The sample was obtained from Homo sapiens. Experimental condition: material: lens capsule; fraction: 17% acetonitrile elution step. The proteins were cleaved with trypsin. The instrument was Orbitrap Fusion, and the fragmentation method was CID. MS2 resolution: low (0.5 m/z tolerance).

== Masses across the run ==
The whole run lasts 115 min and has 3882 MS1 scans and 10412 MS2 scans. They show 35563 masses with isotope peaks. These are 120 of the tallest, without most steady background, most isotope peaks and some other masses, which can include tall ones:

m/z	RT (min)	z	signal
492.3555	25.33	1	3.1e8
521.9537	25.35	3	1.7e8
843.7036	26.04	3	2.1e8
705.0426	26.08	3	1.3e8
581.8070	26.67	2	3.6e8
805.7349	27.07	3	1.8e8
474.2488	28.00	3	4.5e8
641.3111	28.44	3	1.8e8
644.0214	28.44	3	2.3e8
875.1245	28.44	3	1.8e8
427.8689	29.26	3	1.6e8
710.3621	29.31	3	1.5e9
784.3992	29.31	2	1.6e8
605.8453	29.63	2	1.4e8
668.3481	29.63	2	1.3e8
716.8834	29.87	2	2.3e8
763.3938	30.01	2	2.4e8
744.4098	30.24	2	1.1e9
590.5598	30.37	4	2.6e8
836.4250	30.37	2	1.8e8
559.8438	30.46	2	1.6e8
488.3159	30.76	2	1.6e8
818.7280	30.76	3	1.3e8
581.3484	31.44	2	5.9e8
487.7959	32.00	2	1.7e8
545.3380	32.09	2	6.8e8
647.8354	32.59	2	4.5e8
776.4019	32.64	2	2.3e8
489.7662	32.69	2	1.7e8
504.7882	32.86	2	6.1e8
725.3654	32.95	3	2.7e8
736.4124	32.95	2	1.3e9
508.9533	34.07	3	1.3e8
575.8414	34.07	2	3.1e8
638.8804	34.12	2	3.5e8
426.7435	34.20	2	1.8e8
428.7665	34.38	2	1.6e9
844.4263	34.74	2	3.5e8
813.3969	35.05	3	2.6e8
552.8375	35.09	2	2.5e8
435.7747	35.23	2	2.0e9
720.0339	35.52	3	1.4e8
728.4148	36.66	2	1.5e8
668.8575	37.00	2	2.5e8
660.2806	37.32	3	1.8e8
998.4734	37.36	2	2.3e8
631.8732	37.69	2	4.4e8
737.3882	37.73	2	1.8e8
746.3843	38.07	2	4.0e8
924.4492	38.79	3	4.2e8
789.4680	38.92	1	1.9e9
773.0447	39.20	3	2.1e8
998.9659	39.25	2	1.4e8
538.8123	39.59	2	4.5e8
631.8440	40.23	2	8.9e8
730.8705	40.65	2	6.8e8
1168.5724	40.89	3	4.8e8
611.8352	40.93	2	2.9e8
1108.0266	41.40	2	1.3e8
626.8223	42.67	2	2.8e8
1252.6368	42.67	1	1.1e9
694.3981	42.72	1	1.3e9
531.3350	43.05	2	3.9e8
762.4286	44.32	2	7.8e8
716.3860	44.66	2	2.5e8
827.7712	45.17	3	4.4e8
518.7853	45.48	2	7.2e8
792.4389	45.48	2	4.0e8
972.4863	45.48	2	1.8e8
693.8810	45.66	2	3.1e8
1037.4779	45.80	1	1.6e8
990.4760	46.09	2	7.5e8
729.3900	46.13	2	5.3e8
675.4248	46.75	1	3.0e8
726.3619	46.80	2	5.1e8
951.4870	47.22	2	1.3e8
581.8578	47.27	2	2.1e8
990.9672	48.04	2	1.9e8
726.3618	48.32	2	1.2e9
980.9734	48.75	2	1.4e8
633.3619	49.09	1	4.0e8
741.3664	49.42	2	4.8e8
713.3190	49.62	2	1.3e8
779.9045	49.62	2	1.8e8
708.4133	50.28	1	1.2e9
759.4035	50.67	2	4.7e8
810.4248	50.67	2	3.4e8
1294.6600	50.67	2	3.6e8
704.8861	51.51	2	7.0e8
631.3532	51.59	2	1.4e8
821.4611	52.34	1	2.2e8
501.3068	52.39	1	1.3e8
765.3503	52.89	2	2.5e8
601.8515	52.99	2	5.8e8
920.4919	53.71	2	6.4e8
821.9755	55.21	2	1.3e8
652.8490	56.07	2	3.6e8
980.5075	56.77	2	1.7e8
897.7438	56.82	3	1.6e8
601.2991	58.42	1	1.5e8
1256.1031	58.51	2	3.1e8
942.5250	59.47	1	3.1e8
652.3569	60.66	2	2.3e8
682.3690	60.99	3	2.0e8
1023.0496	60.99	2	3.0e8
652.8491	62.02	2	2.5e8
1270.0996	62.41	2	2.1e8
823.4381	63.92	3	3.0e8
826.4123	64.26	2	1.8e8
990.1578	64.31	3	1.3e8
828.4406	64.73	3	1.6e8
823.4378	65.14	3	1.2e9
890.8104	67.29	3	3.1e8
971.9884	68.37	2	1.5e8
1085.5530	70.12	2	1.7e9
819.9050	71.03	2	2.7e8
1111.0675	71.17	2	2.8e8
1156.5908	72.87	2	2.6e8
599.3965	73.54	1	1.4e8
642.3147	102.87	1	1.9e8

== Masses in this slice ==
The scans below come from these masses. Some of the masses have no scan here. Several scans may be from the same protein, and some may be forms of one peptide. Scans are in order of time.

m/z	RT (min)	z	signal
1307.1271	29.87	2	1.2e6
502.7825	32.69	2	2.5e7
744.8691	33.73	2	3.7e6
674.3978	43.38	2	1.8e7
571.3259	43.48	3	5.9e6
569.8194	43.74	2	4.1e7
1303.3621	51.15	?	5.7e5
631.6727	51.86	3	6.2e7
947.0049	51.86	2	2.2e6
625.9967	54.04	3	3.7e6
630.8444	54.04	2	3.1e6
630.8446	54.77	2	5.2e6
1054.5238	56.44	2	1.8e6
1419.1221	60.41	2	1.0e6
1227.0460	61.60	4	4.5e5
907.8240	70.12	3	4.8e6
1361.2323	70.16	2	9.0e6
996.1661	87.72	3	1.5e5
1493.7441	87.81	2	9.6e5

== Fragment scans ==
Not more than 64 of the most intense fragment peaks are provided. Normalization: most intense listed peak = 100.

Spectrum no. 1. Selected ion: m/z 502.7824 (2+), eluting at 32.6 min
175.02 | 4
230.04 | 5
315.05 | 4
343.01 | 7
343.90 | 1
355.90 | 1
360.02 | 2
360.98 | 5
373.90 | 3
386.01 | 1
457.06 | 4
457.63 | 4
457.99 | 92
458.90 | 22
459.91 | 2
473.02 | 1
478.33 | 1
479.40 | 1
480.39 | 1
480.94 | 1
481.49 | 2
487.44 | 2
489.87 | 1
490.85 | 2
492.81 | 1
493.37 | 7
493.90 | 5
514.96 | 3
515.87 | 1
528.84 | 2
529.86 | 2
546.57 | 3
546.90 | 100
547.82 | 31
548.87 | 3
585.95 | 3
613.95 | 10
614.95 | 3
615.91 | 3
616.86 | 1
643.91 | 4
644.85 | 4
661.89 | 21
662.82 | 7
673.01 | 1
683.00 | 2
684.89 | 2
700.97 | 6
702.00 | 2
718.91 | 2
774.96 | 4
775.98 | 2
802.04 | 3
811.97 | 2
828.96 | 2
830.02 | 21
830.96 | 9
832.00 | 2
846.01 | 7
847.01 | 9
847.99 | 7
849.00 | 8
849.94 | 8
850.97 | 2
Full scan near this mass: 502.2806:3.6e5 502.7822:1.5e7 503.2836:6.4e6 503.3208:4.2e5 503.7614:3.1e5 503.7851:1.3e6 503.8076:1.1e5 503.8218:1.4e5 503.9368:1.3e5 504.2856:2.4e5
Plausible peptides:
1. (tmt)-LN(deam)GVSER (confidence 95%)
Explained peaks: 546.90 = y5, 661.89 = y6, 343.01 = b1, 457.99 = b2, 514.96 = b3, 613.95 = b4, 700.97 = b5, 830.02 = b6, 373.90 = y3-NH3, 528.84 = y5-H2O, 529.86 = y5-NH3, 643.91 = y6-H2O, 683.00 = b5-H2O, 811.97 = b6-H2O, 458.90 = b2+i, 515.87 = b3+i, 547.82 = y5+i, 614.95 = b4+i, 662.82 = y6+i, 702.00 = b5+i, 830.96 = b6+i

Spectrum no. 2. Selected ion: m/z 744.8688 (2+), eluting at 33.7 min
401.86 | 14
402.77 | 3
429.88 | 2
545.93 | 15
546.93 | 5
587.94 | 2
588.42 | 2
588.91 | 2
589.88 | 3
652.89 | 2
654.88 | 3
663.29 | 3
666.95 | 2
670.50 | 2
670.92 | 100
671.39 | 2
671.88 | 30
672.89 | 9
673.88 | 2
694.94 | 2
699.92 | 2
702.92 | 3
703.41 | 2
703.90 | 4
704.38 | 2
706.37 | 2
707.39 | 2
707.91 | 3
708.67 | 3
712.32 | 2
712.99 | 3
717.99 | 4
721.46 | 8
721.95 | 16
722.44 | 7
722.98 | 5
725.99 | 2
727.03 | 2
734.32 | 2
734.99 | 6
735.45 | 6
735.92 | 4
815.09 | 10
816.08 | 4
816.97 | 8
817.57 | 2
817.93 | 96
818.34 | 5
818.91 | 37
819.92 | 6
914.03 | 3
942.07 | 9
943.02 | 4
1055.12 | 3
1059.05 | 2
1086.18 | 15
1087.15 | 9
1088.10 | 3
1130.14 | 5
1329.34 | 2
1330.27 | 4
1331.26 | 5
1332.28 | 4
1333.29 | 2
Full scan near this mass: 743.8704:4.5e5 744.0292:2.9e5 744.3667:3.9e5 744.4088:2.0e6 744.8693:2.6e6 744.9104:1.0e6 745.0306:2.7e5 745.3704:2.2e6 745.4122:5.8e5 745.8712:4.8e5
Plausible peptides: unidentified

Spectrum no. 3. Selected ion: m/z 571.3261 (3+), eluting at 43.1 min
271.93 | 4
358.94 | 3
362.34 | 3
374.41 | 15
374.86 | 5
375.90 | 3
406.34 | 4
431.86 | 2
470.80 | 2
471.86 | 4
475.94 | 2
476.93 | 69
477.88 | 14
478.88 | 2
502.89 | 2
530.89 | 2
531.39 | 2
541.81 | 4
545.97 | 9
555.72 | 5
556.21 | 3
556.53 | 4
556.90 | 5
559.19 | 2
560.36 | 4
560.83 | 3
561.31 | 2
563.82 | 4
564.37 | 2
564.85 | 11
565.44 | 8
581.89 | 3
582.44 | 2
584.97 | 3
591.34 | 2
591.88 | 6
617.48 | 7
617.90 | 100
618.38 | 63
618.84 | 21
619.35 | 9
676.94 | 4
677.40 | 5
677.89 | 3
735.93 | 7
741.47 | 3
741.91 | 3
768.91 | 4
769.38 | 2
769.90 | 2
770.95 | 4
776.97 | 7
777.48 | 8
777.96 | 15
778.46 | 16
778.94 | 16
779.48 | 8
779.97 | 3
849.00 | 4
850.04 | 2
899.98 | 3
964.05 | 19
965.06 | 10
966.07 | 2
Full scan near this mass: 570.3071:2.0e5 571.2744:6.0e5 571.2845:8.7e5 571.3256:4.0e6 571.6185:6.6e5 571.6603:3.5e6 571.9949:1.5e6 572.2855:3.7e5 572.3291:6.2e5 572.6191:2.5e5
Plausible peptides:
1. (tmt)-EITYIN(deam)RDTK(tmt) (confidence 95%)
Explained peaks: 476.93 = y2, 591.88 = y3, 471.86 = b2, 735.93 = b4, 849.00 = b5, 964.05 = b6, 617.90 = b8^2, 374.41 = y4^2 or y7-H2O^3, 564.85 = parent-H2O^3, 477.88 = y2+i, 850.04 = b5+i, 965.06 = b6+i

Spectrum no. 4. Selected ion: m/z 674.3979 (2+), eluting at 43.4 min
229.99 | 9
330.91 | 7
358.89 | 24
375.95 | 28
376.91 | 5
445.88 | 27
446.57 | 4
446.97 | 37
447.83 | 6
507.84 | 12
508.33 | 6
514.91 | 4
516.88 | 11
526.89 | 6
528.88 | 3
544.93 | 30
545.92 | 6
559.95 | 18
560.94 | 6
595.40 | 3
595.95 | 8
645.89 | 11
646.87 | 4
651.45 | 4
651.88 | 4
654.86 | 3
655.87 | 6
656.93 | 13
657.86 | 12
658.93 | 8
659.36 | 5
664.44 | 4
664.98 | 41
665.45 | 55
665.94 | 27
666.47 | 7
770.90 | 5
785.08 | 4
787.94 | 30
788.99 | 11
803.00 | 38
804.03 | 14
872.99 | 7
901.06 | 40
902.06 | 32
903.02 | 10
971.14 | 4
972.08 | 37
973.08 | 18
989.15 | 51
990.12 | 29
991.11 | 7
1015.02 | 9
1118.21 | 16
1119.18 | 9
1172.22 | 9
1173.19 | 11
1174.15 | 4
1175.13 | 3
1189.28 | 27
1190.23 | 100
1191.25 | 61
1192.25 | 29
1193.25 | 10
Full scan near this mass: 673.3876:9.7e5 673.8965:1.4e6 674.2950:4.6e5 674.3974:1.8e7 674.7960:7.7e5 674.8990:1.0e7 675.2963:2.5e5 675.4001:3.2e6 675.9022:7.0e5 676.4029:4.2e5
Plausible peptides:
1. (tmt)-ESVENLAK(tmt) (confidence 85%)
Explained peaks: 375.95 = y1, 446.97 = y2, 559.95 = y3, 803.00 = y5, 989.15 = y7, 358.89 = b1, 445.88 = b2, 544.93 = b3, 787.94 = b5, 901.06 = b6, 972.08 = b7, 785.08 = y5-H2O, 971.14 = y7-H2O, 526.89 = b3-H2O, 655.87 = b4-H2O, 770.90 = b5-NH3, 330.91 = a1, 516.88 = a3, 656.93 = y4-NH3 or b4-NH3, 665.45 = parent-H2O^2, 376.91 = y1+i, 447.83 = y2+i, 545.92 = b3+i, 560.94 = y3+i, 788.99 = b5+i, 804.03 = y5+i, 973.08 = b7+i, 990.12 = y7+i

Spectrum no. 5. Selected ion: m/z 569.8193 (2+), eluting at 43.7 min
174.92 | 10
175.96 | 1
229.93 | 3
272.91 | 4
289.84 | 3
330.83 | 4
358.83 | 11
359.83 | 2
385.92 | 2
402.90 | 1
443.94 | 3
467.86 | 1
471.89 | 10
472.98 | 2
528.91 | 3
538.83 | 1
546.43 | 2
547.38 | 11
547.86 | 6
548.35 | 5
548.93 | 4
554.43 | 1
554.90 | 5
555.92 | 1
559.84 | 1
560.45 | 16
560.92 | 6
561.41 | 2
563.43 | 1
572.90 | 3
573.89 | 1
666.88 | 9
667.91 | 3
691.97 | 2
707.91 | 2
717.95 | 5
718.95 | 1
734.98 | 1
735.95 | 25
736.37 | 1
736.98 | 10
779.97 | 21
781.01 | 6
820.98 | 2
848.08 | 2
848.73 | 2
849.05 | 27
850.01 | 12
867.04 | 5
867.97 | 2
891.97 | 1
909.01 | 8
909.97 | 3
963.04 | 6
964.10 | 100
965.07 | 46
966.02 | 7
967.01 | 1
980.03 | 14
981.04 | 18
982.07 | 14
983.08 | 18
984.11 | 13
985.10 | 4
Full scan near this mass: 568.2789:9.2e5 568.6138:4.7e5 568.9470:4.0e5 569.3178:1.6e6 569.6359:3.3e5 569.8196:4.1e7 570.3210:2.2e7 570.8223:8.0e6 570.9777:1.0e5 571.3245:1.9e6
Against scan 3, the neutral mass is about 573.33 Da lighter. Recurring here: that scan's b2, b4, b5 and b6.
Plausible peptides:
1. (tmt)-EITYIN(deam)R (confidence 95%)
Explained peaks: 174.92 = y1, 289.84 = y2, 666.88 = y5, 779.97 = y6, 358.83 = b1, 471.89 = b2, 572.90 = b3, 735.95 = b4, 849.05 = b5, 964.10 = b6, 385.92 = y3-NH3, 547.86 = y4-H2O, 554.90 = b3-H2O, 717.95 = b4-H2O, 330.83 = a1, 443.94 = a2, 560.45 = parent-H2O^2, 359.83 = b1+i, 472.98 = b2+i, 555.92 = b3-H2O+i, 573.89 = b3+i, 667.91 = y5+i, 718.95 = b4-H2O+i, 781.01 = y6+i, 850.01 = b5+i, 965.07 = b6+i

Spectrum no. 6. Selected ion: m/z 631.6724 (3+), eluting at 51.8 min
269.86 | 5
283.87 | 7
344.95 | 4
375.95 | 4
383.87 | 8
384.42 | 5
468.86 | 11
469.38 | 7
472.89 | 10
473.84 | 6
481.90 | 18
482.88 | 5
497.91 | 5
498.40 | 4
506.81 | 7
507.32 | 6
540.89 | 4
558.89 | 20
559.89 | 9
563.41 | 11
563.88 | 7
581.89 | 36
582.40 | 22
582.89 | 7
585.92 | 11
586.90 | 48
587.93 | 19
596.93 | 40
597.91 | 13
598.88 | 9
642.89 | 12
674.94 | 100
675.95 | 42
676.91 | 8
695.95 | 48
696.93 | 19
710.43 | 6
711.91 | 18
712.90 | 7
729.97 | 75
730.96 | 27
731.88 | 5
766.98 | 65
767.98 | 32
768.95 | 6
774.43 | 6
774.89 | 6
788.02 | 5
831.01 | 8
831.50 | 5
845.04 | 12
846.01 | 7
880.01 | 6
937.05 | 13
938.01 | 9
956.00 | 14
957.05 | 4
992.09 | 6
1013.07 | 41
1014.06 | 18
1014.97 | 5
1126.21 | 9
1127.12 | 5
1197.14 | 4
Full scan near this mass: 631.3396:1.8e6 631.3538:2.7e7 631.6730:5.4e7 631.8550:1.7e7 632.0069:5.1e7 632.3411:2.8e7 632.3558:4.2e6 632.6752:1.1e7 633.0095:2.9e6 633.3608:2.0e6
Plausible peptides:
1. (tmt)-QDLGSPEGIAVDHLGR (confidence 99%)
Explained peaks: 344.95 = y3, 481.90 = y4, 596.93 = y5, 695.95 = y6, 766.98 = y7, 383.87 = y7^2, 880.01 = y8, 937.05 = y9, 468.86 = y9^2, 581.89 = y11^2, 710.43 = y14^2, 472.89 = b2, 585.92 = b3, 642.89 = b4, 729.97 = b5, 956.00 = b7, 1013.07 = b8, 1126.21 = b9, 563.41 = b9^2, 1197.14 = b10, 774.43 = b13^2, 831.01 = b14^2, 711.91 = b5-H2O, 497.91 = b8-H2O^2, 482.88 = y4+i, 597.91 = y5+i, 696.93 = y6+i, 730.96 = b5+i, 938.01 = y9+i, 957.05 = b7+i, 1014.06 = b8+i, 1127.12 = b9+i

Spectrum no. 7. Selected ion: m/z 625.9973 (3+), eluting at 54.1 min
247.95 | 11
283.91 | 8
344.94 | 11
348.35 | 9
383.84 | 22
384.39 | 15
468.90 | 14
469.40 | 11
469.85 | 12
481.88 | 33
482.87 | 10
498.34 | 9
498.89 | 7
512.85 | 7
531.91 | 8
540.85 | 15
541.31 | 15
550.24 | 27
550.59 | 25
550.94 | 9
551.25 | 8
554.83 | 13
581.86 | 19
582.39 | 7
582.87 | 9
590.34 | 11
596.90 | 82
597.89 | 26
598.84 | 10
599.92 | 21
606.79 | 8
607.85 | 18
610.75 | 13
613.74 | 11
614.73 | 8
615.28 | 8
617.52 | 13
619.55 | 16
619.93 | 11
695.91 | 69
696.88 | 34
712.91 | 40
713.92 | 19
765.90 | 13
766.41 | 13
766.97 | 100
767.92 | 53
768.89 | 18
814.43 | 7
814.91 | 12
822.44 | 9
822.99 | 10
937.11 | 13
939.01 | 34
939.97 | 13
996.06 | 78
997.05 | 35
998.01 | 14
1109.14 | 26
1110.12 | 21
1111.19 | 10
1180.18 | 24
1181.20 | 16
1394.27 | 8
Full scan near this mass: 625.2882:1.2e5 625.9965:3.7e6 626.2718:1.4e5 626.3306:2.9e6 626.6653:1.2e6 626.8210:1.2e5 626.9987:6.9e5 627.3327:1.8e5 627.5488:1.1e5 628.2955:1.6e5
Relative to scan 6, the neutral mass is about 17.03 Da lighter. The peaks in common include that scan's y4, y5, y6, y7, y7^2, y9, y9^2 and y11^2. Moved by the same mass, divided by the ion's charge: that scan's b5 to 712.91, b7 to 939.01, b8 to 996.06, b9 to 1109.14, b9^2 to 554.83.
Plausible peptides:
1. (tmt)-Q(-nh3)DLGSPEGIAVDHLGR (confidence 70%)
Explained peaks: 344.94 = y3, 481.88 = y4, 596.90 = y5, 695.91 = y6, 348.35 = y6^2, 766.97 = y7, 383.84 = y7^2, 937.11 = y9, 468.90 = y9^2, 582.39 = y11^2, 712.91 = b5, 939.01 = b7, 996.06 = b8, 498.34 = b8^2, 1109.14 = b9, 554.83 = b9^2, 1180.18 = b10, 590.34 = b10^2, 1394.27 = b12, 766.41 = b13^2, 822.99 = b14^2, 550.94 = b3-H2O, 607.85 = b4-H2O, 540.85 = a3, 619.93 = parent-H2O^3, 482.87 = y4+i, 597.89 = y5+i, 696.88 = y6+i, 713.92 = b5+i, 767.92 = y7+i, 939.97 = b7+i, 997.05 = b8+i, 1110.12 = b9+i, 1181.20 = b10+i

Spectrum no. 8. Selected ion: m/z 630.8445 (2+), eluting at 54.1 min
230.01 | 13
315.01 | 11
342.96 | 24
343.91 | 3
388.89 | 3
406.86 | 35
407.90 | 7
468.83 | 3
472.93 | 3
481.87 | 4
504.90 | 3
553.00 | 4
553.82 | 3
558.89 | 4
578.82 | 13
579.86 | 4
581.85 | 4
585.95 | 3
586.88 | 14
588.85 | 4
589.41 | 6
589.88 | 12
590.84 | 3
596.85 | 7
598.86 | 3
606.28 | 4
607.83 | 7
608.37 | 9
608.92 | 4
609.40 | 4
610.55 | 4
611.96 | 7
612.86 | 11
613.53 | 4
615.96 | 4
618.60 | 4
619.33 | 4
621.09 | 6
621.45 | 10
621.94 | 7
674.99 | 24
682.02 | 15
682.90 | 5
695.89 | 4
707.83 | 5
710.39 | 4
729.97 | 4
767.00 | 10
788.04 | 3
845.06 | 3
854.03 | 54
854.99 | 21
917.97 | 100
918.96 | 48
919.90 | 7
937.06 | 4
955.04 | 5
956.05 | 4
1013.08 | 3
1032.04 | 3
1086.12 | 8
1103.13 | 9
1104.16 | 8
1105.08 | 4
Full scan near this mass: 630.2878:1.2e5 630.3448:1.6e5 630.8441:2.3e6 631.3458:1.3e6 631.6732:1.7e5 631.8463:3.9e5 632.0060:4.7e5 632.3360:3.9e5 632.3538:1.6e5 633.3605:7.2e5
Plausible peptides:
1. (tmt)-LPLEGN(deam)TMR (confidence 90%)
Explained peaks: 406.86 = y3, 578.82 = y5, 707.83 = y6, 917.97 = y8, 342.96 = b1, 553.00 = b3, 682.02 = b4, 854.03 = b6, 955.04 = b7, 1086.12 = b8, 388.89 = y3-H2O, 504.90 = y4-NH3, 937.06 = b7-H2O, 315.01 = a1, 621.45 = parent-H2O^2, 407.90 = y3+i, 579.86 = y5+i, 682.90 = b4+i, 854.99 = b6+i, 918.96 = y8+i, 956.05 = b7+i

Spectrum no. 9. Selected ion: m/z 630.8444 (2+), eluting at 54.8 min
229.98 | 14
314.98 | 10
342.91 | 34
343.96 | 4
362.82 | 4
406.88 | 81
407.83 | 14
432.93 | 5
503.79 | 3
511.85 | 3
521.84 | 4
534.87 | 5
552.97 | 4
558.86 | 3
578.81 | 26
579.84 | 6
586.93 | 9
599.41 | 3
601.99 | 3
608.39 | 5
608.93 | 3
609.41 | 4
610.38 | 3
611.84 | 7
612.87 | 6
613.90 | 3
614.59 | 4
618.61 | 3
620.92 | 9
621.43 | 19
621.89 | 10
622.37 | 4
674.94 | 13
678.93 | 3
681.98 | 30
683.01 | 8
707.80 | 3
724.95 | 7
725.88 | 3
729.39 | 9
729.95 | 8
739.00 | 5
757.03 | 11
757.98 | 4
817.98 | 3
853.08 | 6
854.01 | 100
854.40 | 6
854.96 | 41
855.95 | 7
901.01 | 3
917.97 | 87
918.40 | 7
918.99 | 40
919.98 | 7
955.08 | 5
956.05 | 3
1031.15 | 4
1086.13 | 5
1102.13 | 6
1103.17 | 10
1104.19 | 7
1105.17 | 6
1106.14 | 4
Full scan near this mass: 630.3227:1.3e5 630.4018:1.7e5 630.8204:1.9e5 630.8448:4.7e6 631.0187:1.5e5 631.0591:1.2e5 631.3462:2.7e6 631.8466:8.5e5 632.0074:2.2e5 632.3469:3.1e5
The same precursor as scan 8. The peaks in common include that scan's b3, b4, b6, b7, b8, y3, y5 and y8.
Plausible peptides:
1. (tmt)-LPLEGN(deam)TMR (confidence 95%)
Explained peaks: 406.88 = y3, 521.84 = y4, 578.81 = y5, 917.97 = y8, 342.91 = b1, 552.97 = b3, 681.98 = b4, 739.00 = b5, 854.01 = b6, 955.08 = b7, 1086.13 = b8, 503.79 = y4-H2O, 901.01 = y8-NH3, 314.98 = a1, 621.43 = parent-H2O^2, 407.83 = y3+i, 579.84 = y5+i, 683.01 = b4+i, 956.05 = b7+i

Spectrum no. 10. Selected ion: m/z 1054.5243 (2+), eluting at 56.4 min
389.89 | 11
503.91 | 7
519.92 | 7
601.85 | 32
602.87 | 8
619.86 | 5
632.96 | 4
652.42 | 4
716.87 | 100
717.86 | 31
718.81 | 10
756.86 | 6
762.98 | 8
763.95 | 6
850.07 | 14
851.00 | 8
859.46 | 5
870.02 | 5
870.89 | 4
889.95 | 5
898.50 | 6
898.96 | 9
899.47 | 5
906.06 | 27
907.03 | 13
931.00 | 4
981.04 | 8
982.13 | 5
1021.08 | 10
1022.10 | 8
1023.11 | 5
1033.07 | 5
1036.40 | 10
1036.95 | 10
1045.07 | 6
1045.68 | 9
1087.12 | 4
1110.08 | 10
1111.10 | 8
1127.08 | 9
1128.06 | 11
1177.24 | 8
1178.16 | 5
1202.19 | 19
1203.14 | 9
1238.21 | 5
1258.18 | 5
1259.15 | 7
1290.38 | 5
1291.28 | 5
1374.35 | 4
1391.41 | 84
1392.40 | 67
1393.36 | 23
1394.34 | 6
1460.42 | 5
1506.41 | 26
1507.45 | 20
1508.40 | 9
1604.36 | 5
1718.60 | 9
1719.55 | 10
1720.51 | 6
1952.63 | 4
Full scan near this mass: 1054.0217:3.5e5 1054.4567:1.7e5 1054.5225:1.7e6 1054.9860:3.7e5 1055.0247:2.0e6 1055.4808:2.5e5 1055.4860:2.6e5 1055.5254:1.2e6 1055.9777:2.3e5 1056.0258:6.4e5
Plausible peptides:
1. (tmt)-C(cam)PDN(deam)TLGVDC(cam)IEQK(tmt) (confidence 95%)
Explained peaks: 503.91 = y2, 632.96 = y3, 906.06 = y5, 1021.08 = y6, 1177.24 = y8, 1290.38 = y9, 1391.41 = y10, 1506.41 = y11, 1718.60 = y13, 389.89 = b1, 601.85 = b3, 716.87 = b4, 931.00 = b6, 1087.12 = b8, 1202.19 = b9, 1374.35 = y10-NH3, 602.87 = b3+i, 717.86 = b4+i, 907.03 = y5+i, 1178.16 = y8+i, 1203.14 = b9+i, 1291.28 = y9+i, 1392.40 = y10+i, 1507.45 = y11+i, 1719.55 = y13+i

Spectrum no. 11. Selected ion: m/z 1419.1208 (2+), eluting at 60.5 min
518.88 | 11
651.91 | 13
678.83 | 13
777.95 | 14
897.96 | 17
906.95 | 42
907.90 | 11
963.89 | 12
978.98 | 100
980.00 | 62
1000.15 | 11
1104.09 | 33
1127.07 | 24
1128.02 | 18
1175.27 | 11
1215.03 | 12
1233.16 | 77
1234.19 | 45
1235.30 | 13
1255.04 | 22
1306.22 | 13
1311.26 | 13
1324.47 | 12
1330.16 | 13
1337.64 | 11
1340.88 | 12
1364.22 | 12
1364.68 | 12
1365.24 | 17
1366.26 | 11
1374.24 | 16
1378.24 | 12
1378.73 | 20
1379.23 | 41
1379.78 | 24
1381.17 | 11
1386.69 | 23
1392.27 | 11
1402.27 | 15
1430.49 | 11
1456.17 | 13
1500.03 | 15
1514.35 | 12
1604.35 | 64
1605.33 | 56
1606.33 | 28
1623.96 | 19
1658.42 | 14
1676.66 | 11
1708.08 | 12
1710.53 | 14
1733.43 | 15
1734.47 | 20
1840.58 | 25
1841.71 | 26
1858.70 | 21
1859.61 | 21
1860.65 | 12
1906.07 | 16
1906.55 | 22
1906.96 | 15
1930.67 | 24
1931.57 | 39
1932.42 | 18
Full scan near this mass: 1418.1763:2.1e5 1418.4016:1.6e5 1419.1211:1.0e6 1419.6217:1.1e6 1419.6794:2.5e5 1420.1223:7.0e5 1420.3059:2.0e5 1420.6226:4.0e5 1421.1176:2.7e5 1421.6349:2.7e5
Plausible peptides:
1. (tmt)-C(cam)EC(cam)VEGYQFSDEGTC(cam)VAVVDQR (confidence 45%)
Explained peaks: 1104.09 = y10, 1233.16 = y11, 1710.53 = y15, 1930.67 = y17, 518.88 = b2, 678.83 = b3, 777.95 = b4, 906.95 = b5, 1127.07 = b7, 1255.04 = b8, 1402.27 = b9, 1604.35 = b11, 1733.43 = b12, 1330.16 = y12-H2O, 1374.24 = a9, 907.90 = b5+i, 1128.02 = b7+i, 1234.19 = y11+i, 1605.33 = b11+i

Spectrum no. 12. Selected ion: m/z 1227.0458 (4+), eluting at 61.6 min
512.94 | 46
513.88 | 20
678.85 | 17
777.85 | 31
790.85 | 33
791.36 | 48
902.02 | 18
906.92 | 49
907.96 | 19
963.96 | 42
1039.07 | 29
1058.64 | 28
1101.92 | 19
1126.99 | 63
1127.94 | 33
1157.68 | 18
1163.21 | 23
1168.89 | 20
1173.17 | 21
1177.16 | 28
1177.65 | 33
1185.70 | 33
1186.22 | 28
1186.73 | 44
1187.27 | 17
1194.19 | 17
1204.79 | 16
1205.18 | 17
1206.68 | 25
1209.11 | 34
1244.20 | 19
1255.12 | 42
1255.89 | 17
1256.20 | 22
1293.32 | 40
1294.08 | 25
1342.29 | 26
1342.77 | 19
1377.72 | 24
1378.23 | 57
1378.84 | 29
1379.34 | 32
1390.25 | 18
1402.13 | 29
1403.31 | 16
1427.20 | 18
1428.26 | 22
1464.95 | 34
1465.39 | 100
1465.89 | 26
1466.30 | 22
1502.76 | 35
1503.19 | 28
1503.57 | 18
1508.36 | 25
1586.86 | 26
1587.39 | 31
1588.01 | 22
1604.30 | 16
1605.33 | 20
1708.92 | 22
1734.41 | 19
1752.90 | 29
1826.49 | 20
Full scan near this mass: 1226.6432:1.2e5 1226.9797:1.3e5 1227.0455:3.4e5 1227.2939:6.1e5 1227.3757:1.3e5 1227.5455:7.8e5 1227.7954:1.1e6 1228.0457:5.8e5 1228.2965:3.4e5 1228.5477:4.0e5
Plausible peptides:
1. (tmt)-C(cam)EC(cam)VEGYQFSDEGTC(cam)VAVVDQRPINYC(cam)ETGLHNC(cam)DIPQR (confidence 99%)
Explained peaks: 512.94 = y4, 902.02 = y7, 1039.07 = y8, 1209.11 = y10, 1185.70 = y19^2, 790.85 = y19^3, 1293.32 = y21^2, 1342.29 = y22^2, 1378.23 = y23^2, 1427.20 = y24^2, 1586.86 = y27^2, 1708.92 = y29^2, 678.85 = b3, 777.85 = b4, 906.92 = b5, 963.96 = b6, 1126.99 = b7, 1255.12 = b8, 1402.13 = b9, 1604.30 = b11, 1464.95 = b35^3, 513.88 = y4+i, 907.96 = b5+i, 1127.94 = b7+i, 1403.31 = b9+i, 1605.33 = b11+i

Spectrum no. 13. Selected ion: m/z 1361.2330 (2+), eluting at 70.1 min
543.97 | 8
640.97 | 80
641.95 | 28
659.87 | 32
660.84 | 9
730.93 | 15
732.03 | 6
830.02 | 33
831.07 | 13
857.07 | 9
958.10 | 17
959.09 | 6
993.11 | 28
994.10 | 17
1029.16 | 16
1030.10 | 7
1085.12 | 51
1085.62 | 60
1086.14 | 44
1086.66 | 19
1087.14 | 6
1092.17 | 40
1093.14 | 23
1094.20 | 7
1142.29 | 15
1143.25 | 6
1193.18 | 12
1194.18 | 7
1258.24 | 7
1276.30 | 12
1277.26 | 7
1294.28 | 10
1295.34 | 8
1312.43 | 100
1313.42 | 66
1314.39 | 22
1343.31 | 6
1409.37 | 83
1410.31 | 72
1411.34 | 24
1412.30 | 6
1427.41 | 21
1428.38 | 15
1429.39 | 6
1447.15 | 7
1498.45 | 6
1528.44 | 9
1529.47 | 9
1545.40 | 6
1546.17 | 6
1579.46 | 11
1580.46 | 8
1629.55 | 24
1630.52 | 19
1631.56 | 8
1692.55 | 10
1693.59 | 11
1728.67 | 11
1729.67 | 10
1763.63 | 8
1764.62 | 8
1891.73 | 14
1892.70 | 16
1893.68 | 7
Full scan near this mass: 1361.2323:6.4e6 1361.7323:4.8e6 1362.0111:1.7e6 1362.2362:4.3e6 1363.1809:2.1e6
Plausible peptides:
1. (tmt)-SDIDAVYVTTN(deam)GIIATSEPPAK(tmt) (confidence 98%)
Explained peaks: 543.97 = y3, 640.97 = y4, 857.07 = y6, 958.10 = y7, 1029.16 = y8, 1142.29 = y9, 1312.43 = y11, 1427.41 = y12, 1528.44 = y13, 1629.55 = y14, 1728.67 = y15, 1891.73 = y16, 659.87 = b4, 730.93 = b5, 830.02 = b6, 993.11 = b7, 1092.17 = b8, 1193.18 = b9, 1294.28 = b10, 1409.37 = b11, 1579.46 = b13, 1692.55 = b14, 1763.63 = b15, 1276.30 = b10-H2O, 660.84 = b4+i, 732.03 = b5+i, 831.07 = b6+i, 959.09 = y7+i, 994.10 = b7+i, 1030.10 = y8+i, 1093.14 = b8+i, 1143.25 = y9+i, 1194.18 = b9+i, 1313.42 = y11+i, 1410.31 = b11+i, 1428.38 = y12+i, 1529.47 = y13+i, 1580.46 = b13+i, 1630.52 = y14+i, 1693.59 = b14+i, 1729.67 = y15+i, 1764.62 = b15+i, 1892.70 = y16+i

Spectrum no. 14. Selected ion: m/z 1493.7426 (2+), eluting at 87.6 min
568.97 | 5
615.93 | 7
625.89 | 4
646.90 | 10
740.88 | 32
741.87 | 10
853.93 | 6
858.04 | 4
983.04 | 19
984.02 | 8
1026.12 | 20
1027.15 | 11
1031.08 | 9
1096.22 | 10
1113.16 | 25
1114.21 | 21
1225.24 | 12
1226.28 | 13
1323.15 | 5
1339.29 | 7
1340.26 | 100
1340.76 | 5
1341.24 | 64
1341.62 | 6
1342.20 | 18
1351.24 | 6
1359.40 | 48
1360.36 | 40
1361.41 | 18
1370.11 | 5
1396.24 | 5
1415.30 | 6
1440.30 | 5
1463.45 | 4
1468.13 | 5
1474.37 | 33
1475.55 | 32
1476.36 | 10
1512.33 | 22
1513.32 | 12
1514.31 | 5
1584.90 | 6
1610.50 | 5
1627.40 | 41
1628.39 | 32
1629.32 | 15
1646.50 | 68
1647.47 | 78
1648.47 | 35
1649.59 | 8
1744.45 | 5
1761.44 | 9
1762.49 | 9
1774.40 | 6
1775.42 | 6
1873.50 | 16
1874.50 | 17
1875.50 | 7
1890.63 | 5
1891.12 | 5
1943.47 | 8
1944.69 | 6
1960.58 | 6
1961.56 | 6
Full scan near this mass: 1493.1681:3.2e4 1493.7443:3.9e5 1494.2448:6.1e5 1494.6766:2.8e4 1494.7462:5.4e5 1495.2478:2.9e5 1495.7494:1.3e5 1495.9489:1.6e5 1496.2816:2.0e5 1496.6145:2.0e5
Plausible peptides:
1. (tmt)-GPGQGDLELEDGDDFVSPALELSGALR (confidence 99%)
Explained peaks: 615.93 = y6, 858.04 = y8, 1026.12 = y10, 1113.16 = y11, 1359.40 = y13, 1474.37 = y14, 1646.50 = y16, 1761.44 = y17, 1890.63 = y18, 568.97 = b4, 625.89 = b5, 740.88 = b6, 983.04 = b8, 1096.22 = b9, 1225.24 = b10, 1340.26 = b11, 1512.33 = b13, 1627.40 = b14, 1774.40 = b15, 1873.50 = b16, 1960.58 = b17, 1744.45 = y17-NH3, 1323.15 = b11-NH3, 1943.47 = b17-NH3, 741.87 = b6+i, 984.02 = b8+i, 1027.15 = y10+i, 1114.21 = y11+i, 1360.36 = y13+i, 1475.55 = y14+i, 1513.32 = b13+i, 1628.39 = b14+i, 1647.47 = y16+i, 1762.49 = y17+i, 1775.42 = b15+i, 1874.50 = b16+i, 1961.56 = b17+i

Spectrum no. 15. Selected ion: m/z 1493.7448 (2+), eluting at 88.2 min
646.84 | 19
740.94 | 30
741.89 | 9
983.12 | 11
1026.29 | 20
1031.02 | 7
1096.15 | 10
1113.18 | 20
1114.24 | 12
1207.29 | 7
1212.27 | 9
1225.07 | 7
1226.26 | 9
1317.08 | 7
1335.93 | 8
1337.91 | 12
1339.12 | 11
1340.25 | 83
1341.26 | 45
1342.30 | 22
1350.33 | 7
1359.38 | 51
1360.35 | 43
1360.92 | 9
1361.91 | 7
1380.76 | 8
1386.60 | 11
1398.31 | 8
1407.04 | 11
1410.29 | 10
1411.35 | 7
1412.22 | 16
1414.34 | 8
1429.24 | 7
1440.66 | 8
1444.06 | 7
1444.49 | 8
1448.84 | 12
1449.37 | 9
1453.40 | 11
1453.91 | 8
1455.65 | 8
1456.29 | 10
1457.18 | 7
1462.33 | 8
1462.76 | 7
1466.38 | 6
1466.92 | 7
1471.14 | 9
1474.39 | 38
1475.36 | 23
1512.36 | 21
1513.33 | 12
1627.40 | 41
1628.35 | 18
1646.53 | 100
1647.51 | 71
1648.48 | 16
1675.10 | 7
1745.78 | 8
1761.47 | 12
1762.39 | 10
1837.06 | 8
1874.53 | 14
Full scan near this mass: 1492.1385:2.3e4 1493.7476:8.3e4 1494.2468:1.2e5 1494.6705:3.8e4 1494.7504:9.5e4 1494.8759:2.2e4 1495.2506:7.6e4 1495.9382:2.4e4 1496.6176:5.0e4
Same precursor as scan 14. Shared peaks include that scan's b13, b14, y10, y11, y13, y14, y16 and y17.
Plausible peptides:
1. (tmt)-GPGQGDLELEDGDDFVSPALELSGALR (confidence 75%)
Explained peaks: 1026.29 = y10, 1113.18 = y11, 1212.27 = y12, 1359.38 = y13, 1474.39 = y14, 1646.53 = y16, 1761.47 = y17, 1350.33 = y26^2, 740.94 = b6, 983.12 = b8, 1096.15 = b9, 1340.25 = b11, 1512.36 = b13, 1627.40 = b14, 1207.29 = b10-H2O, 741.89 = b6+i, 1114.24 = y11+i, 1341.26 = b11+i, 1360.35 = y13+i, 1475.36 = y14+i, 1513.33 = b13+i, 1628.35 = b14+i, 1647.51 = y16+i, 1762.39 = y17+i

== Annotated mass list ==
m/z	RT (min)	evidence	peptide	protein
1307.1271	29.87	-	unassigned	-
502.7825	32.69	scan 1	(tmt)-LN(deam)GVSER	SFRP2
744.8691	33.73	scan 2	unassigned	-
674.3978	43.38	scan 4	(tmt)-ESVENLAK(tmt)	NID1
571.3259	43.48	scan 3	(tmt)-EITYIN(deam)RDTK(tmt)	SFRP2
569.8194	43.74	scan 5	(tmt)-EITYIN(deam)R	SFRP2
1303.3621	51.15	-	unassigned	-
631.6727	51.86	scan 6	(tmt)-QDLGSPEGIAVDHLGR	NID1
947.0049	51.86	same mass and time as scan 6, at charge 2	(tmt)-QDLGSPEGIAVDHLGR	NID1
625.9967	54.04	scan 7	(tmt)-Q(-nh3)DLGSPEGIAVDHLGR (uncertain)	NID1, if the peptide is right
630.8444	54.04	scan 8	(tmt)-LPLEGN(deam)TMR	NID1
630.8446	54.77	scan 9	(tmt)-LPLEGN(deam)TMR	NID1
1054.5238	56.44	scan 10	(tmt)-C(cam)PDN(deam)TLGVDC(cam)IEQK(tmt)	NID1
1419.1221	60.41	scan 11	(tmt)-C(cam)EC(cam)VEGYQFSDEGTC(cam)VAVVDQR (only a guess)	NID1, if the peptide is right
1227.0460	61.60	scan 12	(tmt)-C(cam)EC(cam)VEGYQFSDEGTC(cam)VAVVDQRPINYC(cam)ETGLHNC(cam)DIPQR	NID1
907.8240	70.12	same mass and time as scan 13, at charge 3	(tmt)-SDIDAVYVTTN(deam)GIIATSEPPAK(tmt)	NID1
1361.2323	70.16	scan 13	(tmt)-SDIDAVYVTTN(deam)GIIATSEPPAK(tmt)	NID1
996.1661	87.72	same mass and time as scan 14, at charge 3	(tmt)-GPGQGDLELEDGDDFVSPALELSGALR	NID1
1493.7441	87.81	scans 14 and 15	(tmt)-GPGQGDLELEDGDDFVSPALELSGALR	NID1

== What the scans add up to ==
- Scans 1, 3 and 5: 3 peptides of Secreted frizzled-related protein 2 (SFRP2, Q96HF1). These scans cover residues 202-211 and 224-230 of its 295 residues.
- Scans 4, 6, 8, 9, 10, 12, 13 and 14: 7 peptides of Nidogen-1 (NID1, P14543). These scans cover residues 38-64, 69-90, 244-251, 736-774, 957-965, 1018-1033 and 1234-1247 of its 1247 residues. Scans 7, 11 and 15 may belong here too.